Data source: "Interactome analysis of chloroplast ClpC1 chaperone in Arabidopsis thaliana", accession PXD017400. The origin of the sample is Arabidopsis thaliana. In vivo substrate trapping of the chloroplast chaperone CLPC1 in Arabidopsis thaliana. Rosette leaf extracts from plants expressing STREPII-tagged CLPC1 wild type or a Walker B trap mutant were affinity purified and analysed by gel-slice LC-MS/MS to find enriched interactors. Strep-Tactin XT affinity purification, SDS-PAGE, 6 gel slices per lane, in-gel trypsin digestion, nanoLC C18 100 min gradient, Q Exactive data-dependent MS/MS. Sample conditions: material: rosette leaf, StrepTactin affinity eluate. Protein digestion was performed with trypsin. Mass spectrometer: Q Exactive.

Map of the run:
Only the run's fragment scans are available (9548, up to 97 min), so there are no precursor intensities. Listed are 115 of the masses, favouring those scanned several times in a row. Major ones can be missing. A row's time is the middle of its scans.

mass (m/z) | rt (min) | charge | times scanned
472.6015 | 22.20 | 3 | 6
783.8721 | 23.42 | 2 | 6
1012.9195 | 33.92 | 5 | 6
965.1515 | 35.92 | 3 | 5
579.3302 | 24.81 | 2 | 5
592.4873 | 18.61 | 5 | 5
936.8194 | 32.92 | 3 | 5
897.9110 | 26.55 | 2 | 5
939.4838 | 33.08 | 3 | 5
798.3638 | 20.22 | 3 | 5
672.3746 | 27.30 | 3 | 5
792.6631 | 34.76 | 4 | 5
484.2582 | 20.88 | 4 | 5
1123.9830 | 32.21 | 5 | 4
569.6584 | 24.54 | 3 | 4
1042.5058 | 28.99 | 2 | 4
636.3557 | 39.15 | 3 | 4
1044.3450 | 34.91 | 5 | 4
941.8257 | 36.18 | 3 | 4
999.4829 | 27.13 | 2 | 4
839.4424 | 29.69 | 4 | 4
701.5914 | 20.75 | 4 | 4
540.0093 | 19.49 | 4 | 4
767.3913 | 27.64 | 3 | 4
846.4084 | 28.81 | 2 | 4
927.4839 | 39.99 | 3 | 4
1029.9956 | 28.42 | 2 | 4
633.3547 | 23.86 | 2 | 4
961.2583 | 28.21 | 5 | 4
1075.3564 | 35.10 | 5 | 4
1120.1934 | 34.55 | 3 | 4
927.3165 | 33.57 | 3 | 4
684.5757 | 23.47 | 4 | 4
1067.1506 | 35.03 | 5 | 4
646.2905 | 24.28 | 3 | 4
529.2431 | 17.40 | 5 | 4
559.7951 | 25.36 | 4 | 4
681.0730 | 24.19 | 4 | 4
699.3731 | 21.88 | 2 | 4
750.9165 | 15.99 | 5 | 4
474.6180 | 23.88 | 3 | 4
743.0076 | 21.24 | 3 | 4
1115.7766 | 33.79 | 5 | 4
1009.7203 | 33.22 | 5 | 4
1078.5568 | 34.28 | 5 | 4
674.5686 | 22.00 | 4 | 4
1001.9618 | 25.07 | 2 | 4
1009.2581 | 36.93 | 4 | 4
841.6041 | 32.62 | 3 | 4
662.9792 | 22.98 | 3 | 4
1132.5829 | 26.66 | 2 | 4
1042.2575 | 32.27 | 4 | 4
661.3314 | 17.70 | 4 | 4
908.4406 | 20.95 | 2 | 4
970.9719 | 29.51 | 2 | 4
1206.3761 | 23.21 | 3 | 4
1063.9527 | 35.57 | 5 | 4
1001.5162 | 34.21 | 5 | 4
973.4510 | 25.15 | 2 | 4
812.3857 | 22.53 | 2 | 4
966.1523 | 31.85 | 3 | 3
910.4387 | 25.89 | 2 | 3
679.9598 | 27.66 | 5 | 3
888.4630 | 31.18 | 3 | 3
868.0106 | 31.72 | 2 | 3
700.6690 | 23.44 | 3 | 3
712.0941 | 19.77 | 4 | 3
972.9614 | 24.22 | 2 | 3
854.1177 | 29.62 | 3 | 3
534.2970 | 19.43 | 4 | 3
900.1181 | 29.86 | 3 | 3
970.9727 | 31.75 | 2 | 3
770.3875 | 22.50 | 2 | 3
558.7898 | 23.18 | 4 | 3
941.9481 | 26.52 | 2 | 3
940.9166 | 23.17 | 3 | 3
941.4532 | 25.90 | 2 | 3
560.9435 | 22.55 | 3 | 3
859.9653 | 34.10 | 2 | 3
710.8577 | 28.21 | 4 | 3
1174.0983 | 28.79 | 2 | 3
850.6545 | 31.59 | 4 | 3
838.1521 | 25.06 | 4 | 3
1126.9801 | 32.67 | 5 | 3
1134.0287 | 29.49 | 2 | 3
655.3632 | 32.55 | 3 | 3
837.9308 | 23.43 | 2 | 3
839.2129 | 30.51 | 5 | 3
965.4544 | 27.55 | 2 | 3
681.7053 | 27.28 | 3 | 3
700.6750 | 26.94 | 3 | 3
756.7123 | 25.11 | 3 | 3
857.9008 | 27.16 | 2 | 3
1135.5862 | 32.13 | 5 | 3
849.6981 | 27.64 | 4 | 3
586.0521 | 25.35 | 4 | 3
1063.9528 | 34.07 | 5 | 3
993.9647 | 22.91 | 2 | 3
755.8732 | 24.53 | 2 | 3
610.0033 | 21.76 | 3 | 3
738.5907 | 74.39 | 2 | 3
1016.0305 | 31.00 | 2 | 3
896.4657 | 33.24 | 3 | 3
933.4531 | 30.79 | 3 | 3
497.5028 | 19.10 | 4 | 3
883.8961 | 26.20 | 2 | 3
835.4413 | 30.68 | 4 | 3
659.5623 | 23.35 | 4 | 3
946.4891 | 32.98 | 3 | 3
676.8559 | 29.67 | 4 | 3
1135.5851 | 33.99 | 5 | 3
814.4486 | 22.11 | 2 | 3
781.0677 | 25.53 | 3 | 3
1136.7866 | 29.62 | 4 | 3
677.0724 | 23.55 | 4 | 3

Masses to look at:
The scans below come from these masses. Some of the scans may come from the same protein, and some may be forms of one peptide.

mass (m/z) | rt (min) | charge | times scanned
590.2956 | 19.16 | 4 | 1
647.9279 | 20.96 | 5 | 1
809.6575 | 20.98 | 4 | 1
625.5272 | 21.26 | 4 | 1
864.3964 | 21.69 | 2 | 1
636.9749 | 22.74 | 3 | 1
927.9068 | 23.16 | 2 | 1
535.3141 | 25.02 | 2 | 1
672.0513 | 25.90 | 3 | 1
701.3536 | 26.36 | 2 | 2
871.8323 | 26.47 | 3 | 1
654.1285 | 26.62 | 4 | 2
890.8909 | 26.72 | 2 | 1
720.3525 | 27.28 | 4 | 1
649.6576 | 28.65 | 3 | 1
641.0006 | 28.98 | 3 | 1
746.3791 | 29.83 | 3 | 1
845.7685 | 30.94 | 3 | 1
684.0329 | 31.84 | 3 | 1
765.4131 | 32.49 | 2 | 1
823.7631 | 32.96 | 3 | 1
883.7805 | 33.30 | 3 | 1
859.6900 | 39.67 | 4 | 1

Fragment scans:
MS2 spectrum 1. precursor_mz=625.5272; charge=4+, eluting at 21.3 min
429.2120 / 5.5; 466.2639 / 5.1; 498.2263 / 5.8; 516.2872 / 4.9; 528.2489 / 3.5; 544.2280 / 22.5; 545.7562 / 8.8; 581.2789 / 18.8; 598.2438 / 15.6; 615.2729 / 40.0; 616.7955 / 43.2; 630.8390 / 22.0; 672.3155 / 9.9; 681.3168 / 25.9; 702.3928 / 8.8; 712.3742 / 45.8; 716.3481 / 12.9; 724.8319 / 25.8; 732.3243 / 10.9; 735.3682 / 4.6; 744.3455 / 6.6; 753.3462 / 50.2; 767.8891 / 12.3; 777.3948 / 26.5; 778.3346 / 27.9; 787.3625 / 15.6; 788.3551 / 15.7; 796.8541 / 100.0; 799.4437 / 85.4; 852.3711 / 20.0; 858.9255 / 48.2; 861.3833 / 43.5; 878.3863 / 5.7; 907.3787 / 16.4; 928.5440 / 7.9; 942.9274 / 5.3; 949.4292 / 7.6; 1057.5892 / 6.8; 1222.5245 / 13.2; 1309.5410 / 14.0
Ions assigned: {"429.2120": "b4", "544.2280": "b5", "545.7562": "y9^2+", "581.2789": "y10^2+", "598.2438": "b6-NH3", "615.2729": "b6", "616.7955": "y11^2+", "672.3155": "y12-H2O^2+", "681.3168": "y12^2+", "724.8319": "y13^2+", "744.3455": "y14-H2O^2+", "753.3462": "y14^2+", "778.3346": "b7", "788.3551": "y15-NH3^2+", "796.8541": "y15^2+", "852.3711": "y16-H2O^2+", "861.3833": "y16^2+", "907.3787": "b8", "942.9274": "y17^2+"}
Best hit: DKANDAYESGSEAAGRFDEAMHK
Estimated confidence: 0.99
Protein: Uncharacterized protein (C24_LOCUS20401, A0A5S9XZ69)

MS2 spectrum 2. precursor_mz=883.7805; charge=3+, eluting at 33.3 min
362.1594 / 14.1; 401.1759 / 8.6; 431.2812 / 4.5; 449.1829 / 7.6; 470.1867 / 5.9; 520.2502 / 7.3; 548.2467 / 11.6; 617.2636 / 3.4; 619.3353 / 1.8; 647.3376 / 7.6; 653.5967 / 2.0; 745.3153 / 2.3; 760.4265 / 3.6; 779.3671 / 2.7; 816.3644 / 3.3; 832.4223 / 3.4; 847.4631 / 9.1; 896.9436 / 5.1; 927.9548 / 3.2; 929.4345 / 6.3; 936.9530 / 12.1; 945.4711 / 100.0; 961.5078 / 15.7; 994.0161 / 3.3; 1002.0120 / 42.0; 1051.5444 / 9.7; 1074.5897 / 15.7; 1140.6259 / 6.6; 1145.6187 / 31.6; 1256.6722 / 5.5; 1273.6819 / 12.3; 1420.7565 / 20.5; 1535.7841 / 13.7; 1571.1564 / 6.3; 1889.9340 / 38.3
Ions assigned: {"449.1829": "internal FDW", "470.1867": "internal PEQD", "548.2467": "b4", "647.3376": "y5", "745.3153": "internal PEQDFQ", "760.4265": "y6", "832.4223": "y14^2+", "847.4631": "y7", "896.9436": "y15^2+", "936.9530": "y16-NH3^2+", "945.4711": "y16^2+", "961.5078": "y8", "1002.0120": "y17^2+", "1051.5444": "y18^2+", "1074.5897": "y9", "1145.6187": "y10", "1256.6722": "y11-NH3", "1273.6819": "y11", "1420.7565": "y12", "1535.7841": "y13"}
Best hit: VFDWVIPEQDFQALNSITDQKR
Estimated confidence: 0.99
Protein: NAD(P)-linked oxidoreductase superfamily protein (At5g01670, F4K9G7)

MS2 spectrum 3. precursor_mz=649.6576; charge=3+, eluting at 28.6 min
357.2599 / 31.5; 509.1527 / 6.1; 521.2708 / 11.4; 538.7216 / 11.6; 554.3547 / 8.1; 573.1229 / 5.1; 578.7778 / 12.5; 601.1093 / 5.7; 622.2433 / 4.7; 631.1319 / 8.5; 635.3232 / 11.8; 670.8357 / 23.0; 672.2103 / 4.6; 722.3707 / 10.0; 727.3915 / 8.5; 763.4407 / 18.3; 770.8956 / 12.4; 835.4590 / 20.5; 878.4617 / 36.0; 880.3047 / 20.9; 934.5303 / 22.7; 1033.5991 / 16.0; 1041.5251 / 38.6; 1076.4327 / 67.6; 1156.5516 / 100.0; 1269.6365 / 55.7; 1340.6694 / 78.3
Ions assigned: {"509.1527": "internal DYDD", "521.2708": "y8^2+", "578.7778": "y9^2+", "635.3232": "y10^2+", "670.8357": "y11^2+", "727.3915": "y12^2+", "763.4407": "y6", "770.8956": "y13^2+", "878.4617": "y7", "1041.5251": "y8", "1156.5516": "y9", "1269.6365": "y10", "1340.6694": "y11"}
Best hit: YGWSIALDYDDYKPLK
Estimated confidence: 0.99
Protein: Vicilin-like seed storage protein At2g28490 (At2g28490, Q9SK09)

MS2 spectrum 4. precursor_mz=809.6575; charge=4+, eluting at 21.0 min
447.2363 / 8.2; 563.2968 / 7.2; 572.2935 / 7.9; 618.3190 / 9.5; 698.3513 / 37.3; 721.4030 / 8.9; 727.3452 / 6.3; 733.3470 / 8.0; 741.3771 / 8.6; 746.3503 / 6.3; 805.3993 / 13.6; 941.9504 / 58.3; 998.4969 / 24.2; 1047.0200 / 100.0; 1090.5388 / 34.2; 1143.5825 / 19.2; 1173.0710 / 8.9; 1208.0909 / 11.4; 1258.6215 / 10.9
Ions assigned: {"572.2935": "b10^2+", "618.3190": "y5", "698.3513": "y19^3+", "721.4030": "b6", "733.3470": "y6", "741.3771": "y13^2+", "805.3993": "y22^3+", "941.9504": "y17^2+", "998.4969": "y18^2+", "1047.0200": "y19^2+", "1090.5388": "y20^2+", "1143.5825": "b10"}
Best hit: KNEIHVTAYSPLGSQEGGRDLIHDQTVDR
Estimated confidence: 0.90
Protein: NAD(P)-linked oxidoreductase superfamily protein (At5g01670, F4K9G7)

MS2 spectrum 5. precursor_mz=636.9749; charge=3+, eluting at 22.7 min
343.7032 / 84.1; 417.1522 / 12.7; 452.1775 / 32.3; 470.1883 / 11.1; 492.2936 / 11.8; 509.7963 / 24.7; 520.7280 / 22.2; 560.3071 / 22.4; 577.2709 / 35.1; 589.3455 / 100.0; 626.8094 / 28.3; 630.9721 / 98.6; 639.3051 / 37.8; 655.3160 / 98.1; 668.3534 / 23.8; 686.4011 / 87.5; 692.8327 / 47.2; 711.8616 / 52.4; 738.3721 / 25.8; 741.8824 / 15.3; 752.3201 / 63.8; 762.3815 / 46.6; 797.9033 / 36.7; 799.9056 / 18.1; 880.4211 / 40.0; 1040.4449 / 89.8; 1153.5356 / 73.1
Ions assigned: {"470.1883": "b5-NH3", "520.7280": "y8^2+", "577.2709": "y9^2+", "626.8094": "y10^2+", "630.9721": "precursor-H2O^3+", "639.3051": "b7-H2O", "655.3160": "y11^2+", "692.8327": "b13-NH3^2+", "711.8616": "y12^2+", "738.3721": "b8-H2O", "752.3201": "y6", "762.3815": "y13^2+", "797.9033": "y14^2+", "880.4211": "y7", "1040.4449": "y8", "1153.5356": "y9"}
Best hit: QGEATLGVIC[Carbamidomethyl]KDEFGER
Estimated confidence: 0.99
Protein: Vicilin-like seed storage protein At2g28490 (At2g28490, Q9SK09)

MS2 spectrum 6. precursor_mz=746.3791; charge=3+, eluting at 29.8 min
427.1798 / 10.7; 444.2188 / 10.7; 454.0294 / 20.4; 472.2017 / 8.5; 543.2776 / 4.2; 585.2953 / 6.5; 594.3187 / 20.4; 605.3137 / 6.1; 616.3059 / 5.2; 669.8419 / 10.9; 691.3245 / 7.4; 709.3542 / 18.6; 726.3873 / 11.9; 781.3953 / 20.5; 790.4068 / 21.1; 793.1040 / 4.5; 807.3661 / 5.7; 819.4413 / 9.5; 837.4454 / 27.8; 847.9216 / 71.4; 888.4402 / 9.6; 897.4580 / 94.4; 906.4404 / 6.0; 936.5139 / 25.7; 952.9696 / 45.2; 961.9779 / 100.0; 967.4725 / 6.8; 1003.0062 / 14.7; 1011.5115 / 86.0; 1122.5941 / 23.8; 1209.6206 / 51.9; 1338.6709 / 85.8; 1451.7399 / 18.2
Ions assigned: {"427.1798": "b4-NH3", "472.2017": "internal EVDQ", "543.2776": "b5", "594.3187": "y5", "605.3137": "y10^2+", "669.8419": "y11^2+", "709.3542": "y6", "726.3873": "y12^2+", "781.3953": "y13-H2O^2+", "790.4068": "y13^2+", "819.4413": "y7-H2O", "837.4454": "y7", "847.9216": "y14^2+", "888.4402": "y15-H2O^2+", "897.4580": "y15^2+", "936.5139": "y8", "952.9696": "y16-H2O^2+", "961.9779": "y16^2+", "1003.0062": "y17-NH3^2+", "1011.5115": "y17^2+", "1122.5941": "y9", "1209.6206": "y10", "1338.6709": "y11", "1451.7399": "y12"}
Best hit: TNVEVDQIESWVKDFKDGK
Estimated confidence: 0.90
Protein: Protein disulfide isomerase-like 1-1 (PDIL1-1, Q9XI01)

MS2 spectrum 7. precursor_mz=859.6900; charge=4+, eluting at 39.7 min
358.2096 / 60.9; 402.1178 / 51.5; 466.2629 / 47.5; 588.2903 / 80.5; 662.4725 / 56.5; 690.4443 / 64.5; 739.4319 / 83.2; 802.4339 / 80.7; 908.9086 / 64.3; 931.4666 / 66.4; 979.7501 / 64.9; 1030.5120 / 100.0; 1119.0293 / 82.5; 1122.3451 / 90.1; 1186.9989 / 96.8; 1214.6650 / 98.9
Ions assigned: {"358.2096": "y3", "802.4339": "y7", "931.4666": "y8", "1214.6650": "y11"}
Best hit: ELLSSYEFNGDDIPIISGSALLAVETLTENPK
Estimated confidence: 0.60
Protein: Elongation factor Tu, chloroplastic (TUFA, P17745), if the peptide is right

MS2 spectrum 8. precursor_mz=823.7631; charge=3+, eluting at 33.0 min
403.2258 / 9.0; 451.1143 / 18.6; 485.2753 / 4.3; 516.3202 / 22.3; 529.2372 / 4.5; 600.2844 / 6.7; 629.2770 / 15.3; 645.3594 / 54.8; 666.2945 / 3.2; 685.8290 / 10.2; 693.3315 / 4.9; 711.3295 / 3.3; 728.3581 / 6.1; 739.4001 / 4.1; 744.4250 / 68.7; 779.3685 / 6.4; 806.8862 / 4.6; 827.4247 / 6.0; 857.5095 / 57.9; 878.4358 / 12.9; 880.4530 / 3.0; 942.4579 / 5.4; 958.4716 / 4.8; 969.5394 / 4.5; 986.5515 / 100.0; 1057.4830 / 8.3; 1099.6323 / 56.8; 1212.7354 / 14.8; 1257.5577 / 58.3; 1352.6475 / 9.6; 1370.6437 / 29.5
Ions assigned: {"403.2258": "y3", "485.2753": "b4", "516.3202": "y4", "529.2372": "b9^2+", "629.2770": "b11^2+", "645.3594": "y5", "685.8290": "b12^2+", "711.3295": "b6-NH3", "728.3581": "b6", "744.4250": "y6", "806.8862": "b14^2+", "827.4247": "b7", "857.5095": "y7", "942.4579": "b8", "969.5394": "y8-NH3", "986.5515": "y8", "1057.4830": "b9", "1099.6323": "y9", "1212.7354": "y10", "1257.5577": "b11", "1352.6475": "b12-H2O", "1370.6437": "b12"}
Best hit: LNKEDQVDDAELLELVELEVR
Estimated confidence: 0.99
Protein: Elongation factor Tu, chloroplastic (TUFA, P17745)

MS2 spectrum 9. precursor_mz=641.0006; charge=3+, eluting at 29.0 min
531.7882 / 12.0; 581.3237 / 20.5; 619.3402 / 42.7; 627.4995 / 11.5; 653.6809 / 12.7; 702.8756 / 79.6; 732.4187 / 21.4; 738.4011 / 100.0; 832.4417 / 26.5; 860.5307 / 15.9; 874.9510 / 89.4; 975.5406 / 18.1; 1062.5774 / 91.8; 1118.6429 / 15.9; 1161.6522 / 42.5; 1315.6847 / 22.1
Ions assigned: {"531.7882": "y11^2+", "581.3237": "y12^2+", "619.3402": "y7", "702.8756": "y14^2+", "732.4187": "y8", "738.4011": "y15^2+", "860.5307": "y9", "874.9510": "y17^2+", "975.5406": "y10", "1062.5774": "y11", "1161.6522": "y12"}
Best hit: TASWAGWVSDKISTGLGGK
Estimated confidence: 0.99
Protein: Uncharacterized protein (C24_LOCUS20401, A0A5S9XZ69)

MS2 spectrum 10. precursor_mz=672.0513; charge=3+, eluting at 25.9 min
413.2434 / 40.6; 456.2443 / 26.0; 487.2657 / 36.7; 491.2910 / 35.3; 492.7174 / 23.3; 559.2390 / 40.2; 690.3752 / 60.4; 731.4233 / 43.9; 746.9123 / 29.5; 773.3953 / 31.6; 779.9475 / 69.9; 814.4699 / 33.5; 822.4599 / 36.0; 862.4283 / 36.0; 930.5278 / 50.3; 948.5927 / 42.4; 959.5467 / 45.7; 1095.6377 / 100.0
Ions assigned: {"456.2443": "b5", "690.3752": "b13^2+", "731.4233": "y12^2+", "746.9123": "b14^2+", "773.3953": "b8-H2O", "779.9475": "y13^2+", "930.5278": "y16^2+", "948.5927": "y8", "1095.6377": "y9"}
Best hit: PGSITPHTKFEAIIYVLK
Estimated confidence: 0.90
Protein: Elongation factor Tu, chloroplastic (TUFA, P17745)

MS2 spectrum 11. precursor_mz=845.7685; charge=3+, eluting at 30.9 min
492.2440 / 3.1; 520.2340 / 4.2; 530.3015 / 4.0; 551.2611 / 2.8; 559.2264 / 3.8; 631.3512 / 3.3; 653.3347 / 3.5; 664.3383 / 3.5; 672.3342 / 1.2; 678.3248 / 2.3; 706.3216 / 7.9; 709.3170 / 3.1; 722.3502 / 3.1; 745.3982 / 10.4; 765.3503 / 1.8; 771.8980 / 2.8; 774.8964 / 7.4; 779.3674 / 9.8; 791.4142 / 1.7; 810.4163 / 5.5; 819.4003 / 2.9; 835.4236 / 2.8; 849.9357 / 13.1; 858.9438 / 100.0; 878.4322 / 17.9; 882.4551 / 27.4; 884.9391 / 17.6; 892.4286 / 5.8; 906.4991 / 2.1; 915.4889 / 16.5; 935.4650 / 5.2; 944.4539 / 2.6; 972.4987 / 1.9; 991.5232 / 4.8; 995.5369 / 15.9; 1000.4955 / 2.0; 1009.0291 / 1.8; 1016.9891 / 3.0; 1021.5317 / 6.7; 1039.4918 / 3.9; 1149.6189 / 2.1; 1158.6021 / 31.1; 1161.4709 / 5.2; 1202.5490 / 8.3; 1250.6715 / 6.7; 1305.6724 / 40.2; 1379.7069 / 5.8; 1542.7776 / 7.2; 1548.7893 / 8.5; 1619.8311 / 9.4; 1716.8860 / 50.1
Ions assigned: {"492.2440": "a5", "520.2340": "b5", "530.3015": "y5", "631.3512": "y6", "653.3347": "y11^2+", "678.3248": "a6", "706.3216": "b6", "745.3982": "y7", "774.8964": "y14^2+", "810.4163": "y15^2+", "819.4003": "b7", "849.9357": "y16-H2O^2+", "858.9438": "y16^2+", "882.4551": "y8", "915.4889": "y17^2+", "944.4539": "b17-NH3^2+", "995.5369": "y9", "1158.6021": "y10", "1305.6724": "y11", "1548.7893": "y14", "1619.8311": "y15", "1716.8860": "y16"}
Best hit: AGDIYWIPAGSVFYLHNTGLGQR
Estimated confidence: 0.99
Protein: Vicilin-like seed storage protein At2g28490 (At2g28490, Q9SK09)

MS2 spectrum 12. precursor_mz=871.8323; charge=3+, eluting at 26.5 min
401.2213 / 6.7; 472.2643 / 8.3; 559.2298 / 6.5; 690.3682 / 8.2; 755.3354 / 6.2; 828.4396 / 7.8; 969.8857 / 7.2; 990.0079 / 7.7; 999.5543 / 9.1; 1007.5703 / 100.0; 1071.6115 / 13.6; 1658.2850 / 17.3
Ions assigned: {"401.2213": "b4", "472.2643": "b5", "1007.5703": "y18^2+", "1071.6115": "y19^2+"}
Best hit: GMVLAKPGSITPHTKFEAIIYVLK
Estimated confidence: 0.60
Protein: Elongation factor Tu, chloroplastic (TUFA, P17745), if the peptide is right

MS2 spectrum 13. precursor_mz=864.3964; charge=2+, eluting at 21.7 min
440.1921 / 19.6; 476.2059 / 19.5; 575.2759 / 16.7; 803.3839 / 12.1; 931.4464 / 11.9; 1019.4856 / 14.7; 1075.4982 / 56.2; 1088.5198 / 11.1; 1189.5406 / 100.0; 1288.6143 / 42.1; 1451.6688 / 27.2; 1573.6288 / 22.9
Ions assigned: {"476.2059": "y4", "575.2759": "y5", "803.3839": "y7", "931.4464": "y8", "1075.4982": "y10", "1189.5406": "y11", "1288.6143": "y12", "1451.6688": "y13"}
Best hit: FEYVNGSQEVVGDER
Estimated confidence: 0.99
Protein: Thiohydroximate-O-sulfate sulfur/sulfate-lyase (nitrile-forming) NSP2 (NSP2, O49326)

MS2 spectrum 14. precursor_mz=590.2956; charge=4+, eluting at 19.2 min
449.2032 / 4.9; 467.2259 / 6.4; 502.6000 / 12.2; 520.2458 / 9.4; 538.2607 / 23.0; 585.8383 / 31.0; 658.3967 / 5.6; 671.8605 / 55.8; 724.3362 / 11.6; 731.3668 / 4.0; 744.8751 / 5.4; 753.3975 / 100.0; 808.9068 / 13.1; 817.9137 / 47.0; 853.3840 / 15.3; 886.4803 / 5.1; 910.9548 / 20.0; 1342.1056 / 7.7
Ions assigned: {"467.2259": "b4", "502.6000": "y13^3+", "520.2458": "b5-H2O", "538.2607": "b5", "585.8383": "y10^2+", "658.3967": "y6", "671.8605": "y12^2+", "724.3362": "b6", "744.8751": "y13-NH3^2+", "753.3975": "y13^2+", "808.9068": "y14-H2O^2+", "817.9137": "y14^2+", "853.3840": "b7", "910.9548": "y15^2+"}
Best hit: HIDTAWEYGDQREVGQGIKR
Estimated confidence: 0.90
Protein: NAD(P)-linked oxidoreductase superfamily protein (At5g01670, F4K9G7)

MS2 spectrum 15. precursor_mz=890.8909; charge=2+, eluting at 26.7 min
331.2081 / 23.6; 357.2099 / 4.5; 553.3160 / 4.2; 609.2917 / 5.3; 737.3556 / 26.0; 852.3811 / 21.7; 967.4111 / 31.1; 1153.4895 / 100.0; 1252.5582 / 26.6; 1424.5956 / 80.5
Ions assigned: {"331.2081": "y3", "609.2917": "y5", "737.3556": "y7", "852.3811": "y8", "967.4111": "y9", "1153.4895": "y10", "1252.5582": "y11", "1424.5956": "y13"}
Best hit: GGEIGDVWDDGAYDGVR
Estimated confidence: 0.99
Protein: Thiohydroximate-O-sulfate sulfur/sulfate-lyase (nitrile-forming) NSP2 (NSP2, O49326)

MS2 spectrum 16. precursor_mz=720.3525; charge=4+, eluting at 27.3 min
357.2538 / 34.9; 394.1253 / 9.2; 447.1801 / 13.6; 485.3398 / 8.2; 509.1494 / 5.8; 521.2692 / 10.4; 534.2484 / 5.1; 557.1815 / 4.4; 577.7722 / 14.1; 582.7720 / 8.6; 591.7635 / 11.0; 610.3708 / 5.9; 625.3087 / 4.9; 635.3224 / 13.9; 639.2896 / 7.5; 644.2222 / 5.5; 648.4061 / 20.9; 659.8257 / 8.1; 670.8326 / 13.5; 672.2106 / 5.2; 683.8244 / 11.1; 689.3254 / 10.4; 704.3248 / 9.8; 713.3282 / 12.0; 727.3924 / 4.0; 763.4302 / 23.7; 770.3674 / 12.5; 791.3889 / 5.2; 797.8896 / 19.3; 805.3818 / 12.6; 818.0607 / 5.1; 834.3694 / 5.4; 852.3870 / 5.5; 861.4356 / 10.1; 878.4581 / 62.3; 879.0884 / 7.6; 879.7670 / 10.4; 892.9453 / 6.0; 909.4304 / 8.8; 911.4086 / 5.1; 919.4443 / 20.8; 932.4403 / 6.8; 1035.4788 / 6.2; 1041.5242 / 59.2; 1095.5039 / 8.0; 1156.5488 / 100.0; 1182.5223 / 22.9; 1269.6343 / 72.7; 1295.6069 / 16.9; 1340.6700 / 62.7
Compared with scan 3, this peptide measures about 931.43 Da heavier. Recurring here: that scan's y8, y8^2+, y9, y10, y10^2+, y11, y11^2+ and y12^2+.
Ions assigned: {"357.2538": "y3", "394.1253": "internal DYD", "485.3398": "y4", "509.1494": "internal DYDD", "521.2692": "y8^2+", "635.3224": "y10^2+", "648.4061": "y5", "670.8326": "y11^2+", "689.3254": "internal PSFDNK", "704.3248": "b12-H2O^2+", "713.3282": "b12^2+", "727.3924": "y12^2+", "763.4302": "y6", "805.3818": "b14^2+", "861.4356": "y7-NH3", "878.4581": "y7", "879.0884": "y22^3+", "919.4443": "b16^2+", "932.4403": "b8", "1041.5242": "y8", "1095.5039": "b9", "1156.5488": "y9", "1269.6343": "y10", "1340.6700": "y11"}
Best hit: DKPSFDNKYGWSIALDYDDYKPLK
Estimated confidence: 0.99
Protein: Vicilin-like seed storage protein At2g28490 (At2g28490, Q9SK09)

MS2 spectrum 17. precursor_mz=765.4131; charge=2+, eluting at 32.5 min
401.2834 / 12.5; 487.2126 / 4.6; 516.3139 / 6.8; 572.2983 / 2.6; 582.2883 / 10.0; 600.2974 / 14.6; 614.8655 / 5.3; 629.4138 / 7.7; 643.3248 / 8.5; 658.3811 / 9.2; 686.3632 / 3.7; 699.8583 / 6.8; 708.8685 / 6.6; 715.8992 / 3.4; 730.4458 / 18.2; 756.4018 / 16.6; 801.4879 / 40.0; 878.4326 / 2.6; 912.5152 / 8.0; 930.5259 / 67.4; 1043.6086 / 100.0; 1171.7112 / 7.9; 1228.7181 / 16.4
Ions assigned: {"401.2834": "y3", "487.2126": "b4", "582.2883": "b5-H2O", "600.2974": "b5", "699.8583": "y13-H2O^2+", "708.8685": "y13^2+", "756.4018": "precursor-H2O^2+", "912.5152": "y9-H2O", "930.5259": "y9", "1043.6086": "y10"}
Best hit: LEEDLGSAKGEILR
Estimated confidence: 0.90
Protein: MAR-binding filament-like protein 1 (MFP1, Q9LW85)

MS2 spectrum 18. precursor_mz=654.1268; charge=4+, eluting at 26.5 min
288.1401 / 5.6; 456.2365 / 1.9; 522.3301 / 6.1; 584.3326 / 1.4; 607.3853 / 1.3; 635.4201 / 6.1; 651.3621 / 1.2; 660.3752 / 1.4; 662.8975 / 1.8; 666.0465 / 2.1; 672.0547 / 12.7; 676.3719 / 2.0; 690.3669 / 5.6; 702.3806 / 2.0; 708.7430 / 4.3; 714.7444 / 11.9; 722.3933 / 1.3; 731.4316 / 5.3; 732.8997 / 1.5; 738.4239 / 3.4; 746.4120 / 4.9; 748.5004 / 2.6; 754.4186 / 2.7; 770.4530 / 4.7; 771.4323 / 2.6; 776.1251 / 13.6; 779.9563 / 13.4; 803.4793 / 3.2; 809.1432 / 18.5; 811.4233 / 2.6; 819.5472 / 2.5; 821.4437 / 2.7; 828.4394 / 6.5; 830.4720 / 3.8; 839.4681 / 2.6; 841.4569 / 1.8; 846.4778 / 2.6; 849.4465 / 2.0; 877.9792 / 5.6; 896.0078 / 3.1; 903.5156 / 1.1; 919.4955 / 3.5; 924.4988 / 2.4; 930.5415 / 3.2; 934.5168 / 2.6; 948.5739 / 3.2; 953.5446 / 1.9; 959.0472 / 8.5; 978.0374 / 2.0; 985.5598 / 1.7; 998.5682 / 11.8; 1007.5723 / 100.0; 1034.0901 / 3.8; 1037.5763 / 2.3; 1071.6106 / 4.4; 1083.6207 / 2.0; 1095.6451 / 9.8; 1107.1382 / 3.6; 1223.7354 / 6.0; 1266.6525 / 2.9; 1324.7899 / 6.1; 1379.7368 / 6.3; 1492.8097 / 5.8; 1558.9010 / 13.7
Against scan 10, this peptide measures about 599.35 Da heavier. Shared peaks include that scan's y8, y9, y12^2+, y13^2+ and y16^2+.
Ions assigned: {"288.1401": "b3", "522.3301": "y4", "635.4201": "y5", "660.3752": "b19^3+", "662.8975": "y11^2+", "672.0547": "y18^3+", "714.7444": "y19^3+", "731.4316": "y12^2+", "738.4239": "y20^3+", "748.5004": "y6", "754.4186": "b8", "771.4323": "y13-NH3^2+", "776.1251": "y21^3+", "779.9563": "y13^2+", "809.1432": "y22^3+", "819.5472": "y7", "830.4720": "y14^2+", "841.4569": "b9", "924.4988": "b18-H2O^2+", "930.5415": "y16^2+", "948.5739": "y8", "959.0472": "y17^2+", "998.5682": "y18-H2O^2+", "1007.5723": "y18^2+", "1037.5763": "b11-H2O", "1071.6106": "y19^2+", "1095.6451": "y9", "1107.1382": "y20^2+", "1223.7354": "y10", "1324.7899": "y11", "1558.9010": "y13"}
Best hit: GMVLAKPGSITPHTKFEAIIYVLK
Estimated confidence: 0.99
Protein: Elongation factor Tu, chloroplastic (TUFA, P17745)

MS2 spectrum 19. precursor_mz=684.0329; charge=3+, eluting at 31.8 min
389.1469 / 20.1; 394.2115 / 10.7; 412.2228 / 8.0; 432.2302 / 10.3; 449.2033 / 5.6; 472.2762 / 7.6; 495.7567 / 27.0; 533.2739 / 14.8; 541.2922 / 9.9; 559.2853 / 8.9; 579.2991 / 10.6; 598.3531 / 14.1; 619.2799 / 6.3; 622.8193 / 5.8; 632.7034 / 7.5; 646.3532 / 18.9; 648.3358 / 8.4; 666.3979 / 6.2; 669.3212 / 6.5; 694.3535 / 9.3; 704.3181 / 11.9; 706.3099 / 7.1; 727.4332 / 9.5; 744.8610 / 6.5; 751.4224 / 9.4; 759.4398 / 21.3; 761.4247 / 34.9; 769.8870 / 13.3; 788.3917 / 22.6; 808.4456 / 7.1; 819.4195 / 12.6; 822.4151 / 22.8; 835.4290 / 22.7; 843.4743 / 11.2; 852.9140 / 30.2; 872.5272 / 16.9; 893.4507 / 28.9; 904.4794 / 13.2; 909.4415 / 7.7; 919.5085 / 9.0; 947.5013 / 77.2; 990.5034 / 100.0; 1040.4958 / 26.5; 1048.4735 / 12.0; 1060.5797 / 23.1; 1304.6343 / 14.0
Ions assigned: {"412.2228": "internal PAGSV", "432.2302": "y3", "449.2033": "internal GDIY", "495.7567": "y9^2+", "559.2853": "internal PAGSVF", "579.2991": "y4", "598.3531": "b6", "761.4247": "b7", "822.4151": "y7", "893.4507": "y8", "919.5085": "a8", "947.5013": "b8", "990.5034": "y9", "1060.5797": "b9"}
Best hit: LKAGDIYWIPAGSVFYLH
Estimated confidence: 0.90
Protein: Vicilin-like seed storage protein At2g28490 (At2g28490, Q9SK09)

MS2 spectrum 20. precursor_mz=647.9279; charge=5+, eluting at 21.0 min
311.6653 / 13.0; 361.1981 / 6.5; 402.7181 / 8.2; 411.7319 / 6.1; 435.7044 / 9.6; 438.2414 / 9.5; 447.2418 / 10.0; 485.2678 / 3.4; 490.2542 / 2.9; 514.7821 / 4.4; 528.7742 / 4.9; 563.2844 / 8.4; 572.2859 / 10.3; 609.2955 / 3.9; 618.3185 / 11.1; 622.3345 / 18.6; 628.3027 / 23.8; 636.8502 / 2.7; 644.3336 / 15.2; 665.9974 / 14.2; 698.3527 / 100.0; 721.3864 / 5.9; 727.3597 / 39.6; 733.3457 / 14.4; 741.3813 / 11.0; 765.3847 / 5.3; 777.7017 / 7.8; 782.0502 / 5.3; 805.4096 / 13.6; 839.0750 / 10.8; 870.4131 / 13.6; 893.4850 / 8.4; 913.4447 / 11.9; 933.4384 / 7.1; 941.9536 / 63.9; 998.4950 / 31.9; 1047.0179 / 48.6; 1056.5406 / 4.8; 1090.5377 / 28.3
Same neutral mass as scan 4, in a different charge state and at about the same time. Shared peaks include scan 4's y6, y13^2+, y17^2+, y18^2+, y19^2+, y19^3+, y20^2+ and y22^3+.
Ions assigned: {"311.6653": "b5^2+", "361.1981": "b6^2+", "402.7181": "b7-H2O^2+", "411.7319": "b7^2+", "435.7044": "y7^2+", "438.2414": "b8-H2O^2+", "447.2418": "b8^2+", "485.2678": "b4", "490.2542": "y4", "528.7742": "b9^2+", "563.2844": "b10-H2O^2+", "572.2859": "b10^2+", "609.2955": "y16^3+", "618.3185": "y5", "622.3345": "b5", "628.3027": "y17^3+", "644.3336": "precursor-H2O^5+", "665.9974": "y18^3+", "698.3527": "y19^3+", "721.3864": "b6", "727.3597": "y20^3+", "733.3457": "y6", "741.3813": "y13^2+", "805.4096": "y22^3+", "839.0750": "y23^3+", "870.4131": "y7", "893.4850": "b8", "913.4447": "y16^2+", "933.4384": "y17-NH3^2+", "941.9536": "y17^2+", "998.4950": "y18^2+", "1047.0179": "y19^2+", "1056.5406": "b9", "1090.5377": "y20^2+"}
Best hit: KNEIHVTAYSPLGSQEGGRDLIHDQTVDR
Estimated confidence: 0.99
Protein: NAD(P)-linked oxidoreductase superfamily protein (At5g01670, F4K9G7)

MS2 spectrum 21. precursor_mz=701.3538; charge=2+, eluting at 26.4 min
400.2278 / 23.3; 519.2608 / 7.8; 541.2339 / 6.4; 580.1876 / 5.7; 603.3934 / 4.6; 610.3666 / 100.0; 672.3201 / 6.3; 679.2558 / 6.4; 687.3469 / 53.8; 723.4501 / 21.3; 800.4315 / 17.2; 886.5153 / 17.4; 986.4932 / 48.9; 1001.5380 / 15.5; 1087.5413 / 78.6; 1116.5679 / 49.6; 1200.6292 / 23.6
Ions assigned: {"400.2278": "y3", "610.3666": "y5", "679.2558": "b6", "723.4501": "y6", "886.5153": "y7", "1001.5380": "y8", "1116.5679": "y9"}
Best hit: DAVDDYIPIPQR
Estimated confidence: 0.99
Protein: Elongation factor Tu, chloroplastic (TUFA, P17745)

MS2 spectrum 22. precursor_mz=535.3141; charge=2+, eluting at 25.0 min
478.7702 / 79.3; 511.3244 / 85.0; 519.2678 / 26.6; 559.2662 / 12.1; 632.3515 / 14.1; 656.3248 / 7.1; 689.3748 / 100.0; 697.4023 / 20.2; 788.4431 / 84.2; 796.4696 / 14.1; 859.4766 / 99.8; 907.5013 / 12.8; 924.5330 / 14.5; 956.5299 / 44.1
Ions assigned: {"478.7702": "y9^2+", "519.2678": "y4", "632.3515": "y5", "689.3748": "y6", "788.4431": "y7", "859.4766": "y8", "956.5299": "y9"}
Best hit: IPAVGLGTWR
Estimated confidence: 0.99
Protein: NAD(P)-linked oxidoreductase superfamily protein (At5g01670, F4K9G7)

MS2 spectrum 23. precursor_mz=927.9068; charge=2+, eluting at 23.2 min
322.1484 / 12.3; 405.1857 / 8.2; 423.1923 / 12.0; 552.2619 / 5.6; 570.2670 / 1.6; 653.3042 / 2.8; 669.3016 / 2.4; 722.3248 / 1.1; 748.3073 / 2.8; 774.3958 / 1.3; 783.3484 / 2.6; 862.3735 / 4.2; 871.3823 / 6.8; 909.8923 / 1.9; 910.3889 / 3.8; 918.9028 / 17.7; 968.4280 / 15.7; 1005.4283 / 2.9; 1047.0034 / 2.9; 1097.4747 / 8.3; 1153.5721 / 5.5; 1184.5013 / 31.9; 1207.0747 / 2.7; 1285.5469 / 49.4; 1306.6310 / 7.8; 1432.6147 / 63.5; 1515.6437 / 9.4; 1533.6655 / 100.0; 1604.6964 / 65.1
Ions assigned: {"322.1484": "b3", "405.1857": "b4-H2O", "552.2619": "b5-H2O", "570.2670": "b5", "653.3042": "b6-H2O", "669.3016": "y5", "783.3484": "y6", "862.3735": "y15-H2O^2+", "871.3823": "y15^2+", "918.9028": "precursor-H2O^2+", "968.4280": "y8", "1097.4747": "y9", "1184.5013": "y10", "1285.5469": "y11", "1432.6147": "y12", "1533.6655": "y13", "1604.6964": "y14"}
Best hit: [Acetyl]-AHATFTSEGQNMESFR
Estimated confidence: 0.99
Protein: NAD(P)-linked oxidoreductase superfamily protein (At5g01670, F4K9G7)

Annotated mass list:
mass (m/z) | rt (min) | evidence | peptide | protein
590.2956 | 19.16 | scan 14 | HIDTAWEYGDQREVGQGIKR | NAD(P)-linked oxidoreductase superfamily protein (F4K9G7)
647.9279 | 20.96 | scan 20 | KNEIHVTAYSPLGSQEGGRDLIHDQTVDR | NAD(P)-linked oxidoreductase superfamily protein (F4K9G7)
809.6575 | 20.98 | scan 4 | KNEIHVTAYSPLGSQEGGRDLIHDQTVDR | NAD(P)-linked oxidoreductase superfamily protein (F4K9G7)
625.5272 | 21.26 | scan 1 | DKANDAYESGSEAAGRFDEAMHK | Uncharacterized protein (A0A5S9XZ69)
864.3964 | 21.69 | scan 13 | FEYVNGSQEVVGDER | NSP2
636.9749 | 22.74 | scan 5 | QGEATLGVIC[Carbamidomethyl]KDEFGER | At2g28490
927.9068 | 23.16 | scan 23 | [Acetyl]-AHATFTSEGQNMESFR | NAD(P)-linked oxidoreductase superfamily protein (F4K9G7)
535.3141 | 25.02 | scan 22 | IPAVGLGTWR | NAD(P)-linked oxidoreductase superfamily protein (F4K9G7)
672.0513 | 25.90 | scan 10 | PGSITPHTKFEAIIYVLK | TUFA
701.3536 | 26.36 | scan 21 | DAVDDYIPIPQR | TUFA
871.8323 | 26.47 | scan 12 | GMVLAKPGSITPHTKFEAIIYVLK (uncertain) | TUFA, if the peptide is right
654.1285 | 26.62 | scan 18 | GMVLAKPGSITPHTKFEAIIYVLK | TUFA
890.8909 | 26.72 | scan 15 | GGEIGDVWDDGAYDGVR | NSP2
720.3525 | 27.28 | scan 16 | DKPSFDNKYGWSIALDYDDYKPLK | At2g28490
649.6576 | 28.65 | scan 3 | YGWSIALDYDDYKPLK | At2g28490
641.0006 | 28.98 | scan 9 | TASWAGWVSDKISTGLGGK | Uncharacterized protein (A0A5S9XZ69)
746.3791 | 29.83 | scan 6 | TNVEVDQIESWVKDFKDGK | PDIL1-1
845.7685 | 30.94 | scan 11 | AGDIYWIPAGSVFYLHNTGLGQR | At2g28490
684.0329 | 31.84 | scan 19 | LKAGDIYWIPAGSVFYLH | At2g28490
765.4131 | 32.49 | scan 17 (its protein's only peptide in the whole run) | LEEDLGSAKGEILR | MFP1 (rests on one peptide)
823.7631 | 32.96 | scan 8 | LNKEDQVDDAELLELVELEVR | TUFA
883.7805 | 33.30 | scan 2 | VFDWVIPEQDFQALNSITDQKR | NAD(P)-linked oxidoreductase superfamily protein (F4K9G7)
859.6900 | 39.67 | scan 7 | ELLSSYEFNGDDIPIISGSALLAVETLTENPK (uncertain) | TUFA, if the peptide is right

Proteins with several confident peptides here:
- Scans 1 and 9: 2 peptides of Uncharacterized protein (C24_LOCUS20401, A0A5S9XZ69). These scans cover residues 65-83 and 303-325 of its 370 residues.
- Scans 2, 4, 14, 20, 22 and 23: 5 peptides of NAD(P)-linked oxidoreductase superfamily protein (At5g01670, F4K9G7). These scans cover residues 2-17, 24-33, 53-72, 233-261 and 301-322 of its 349 residues.
- Scans 3, 5, 11, 16 and 19: 5 peptides of Vicilin-like seed storage protein At2g28490 (At2g28490, Q9SK09). These scans cover residues 145-161, 163-187 and 336-359 of its 511 residues.
- Scans 8, 10, 18 and 21: 4 peptides of Elongation factor Tu, chloroplastic (TUFA, P17745). These scans cover residues 202-222, 271-282 and 367-390 of its 476 residues. Scans 7 and 12 may belong here too.
- Scans 13 and 15: 2 peptides of Thiohydroximate-O-sulfate sulfur/sulfate-lyase (nitrile-forming) NSP2 (NSP2, O49326). These scans cover residues 9-25 and 41-55 of its 471 residues.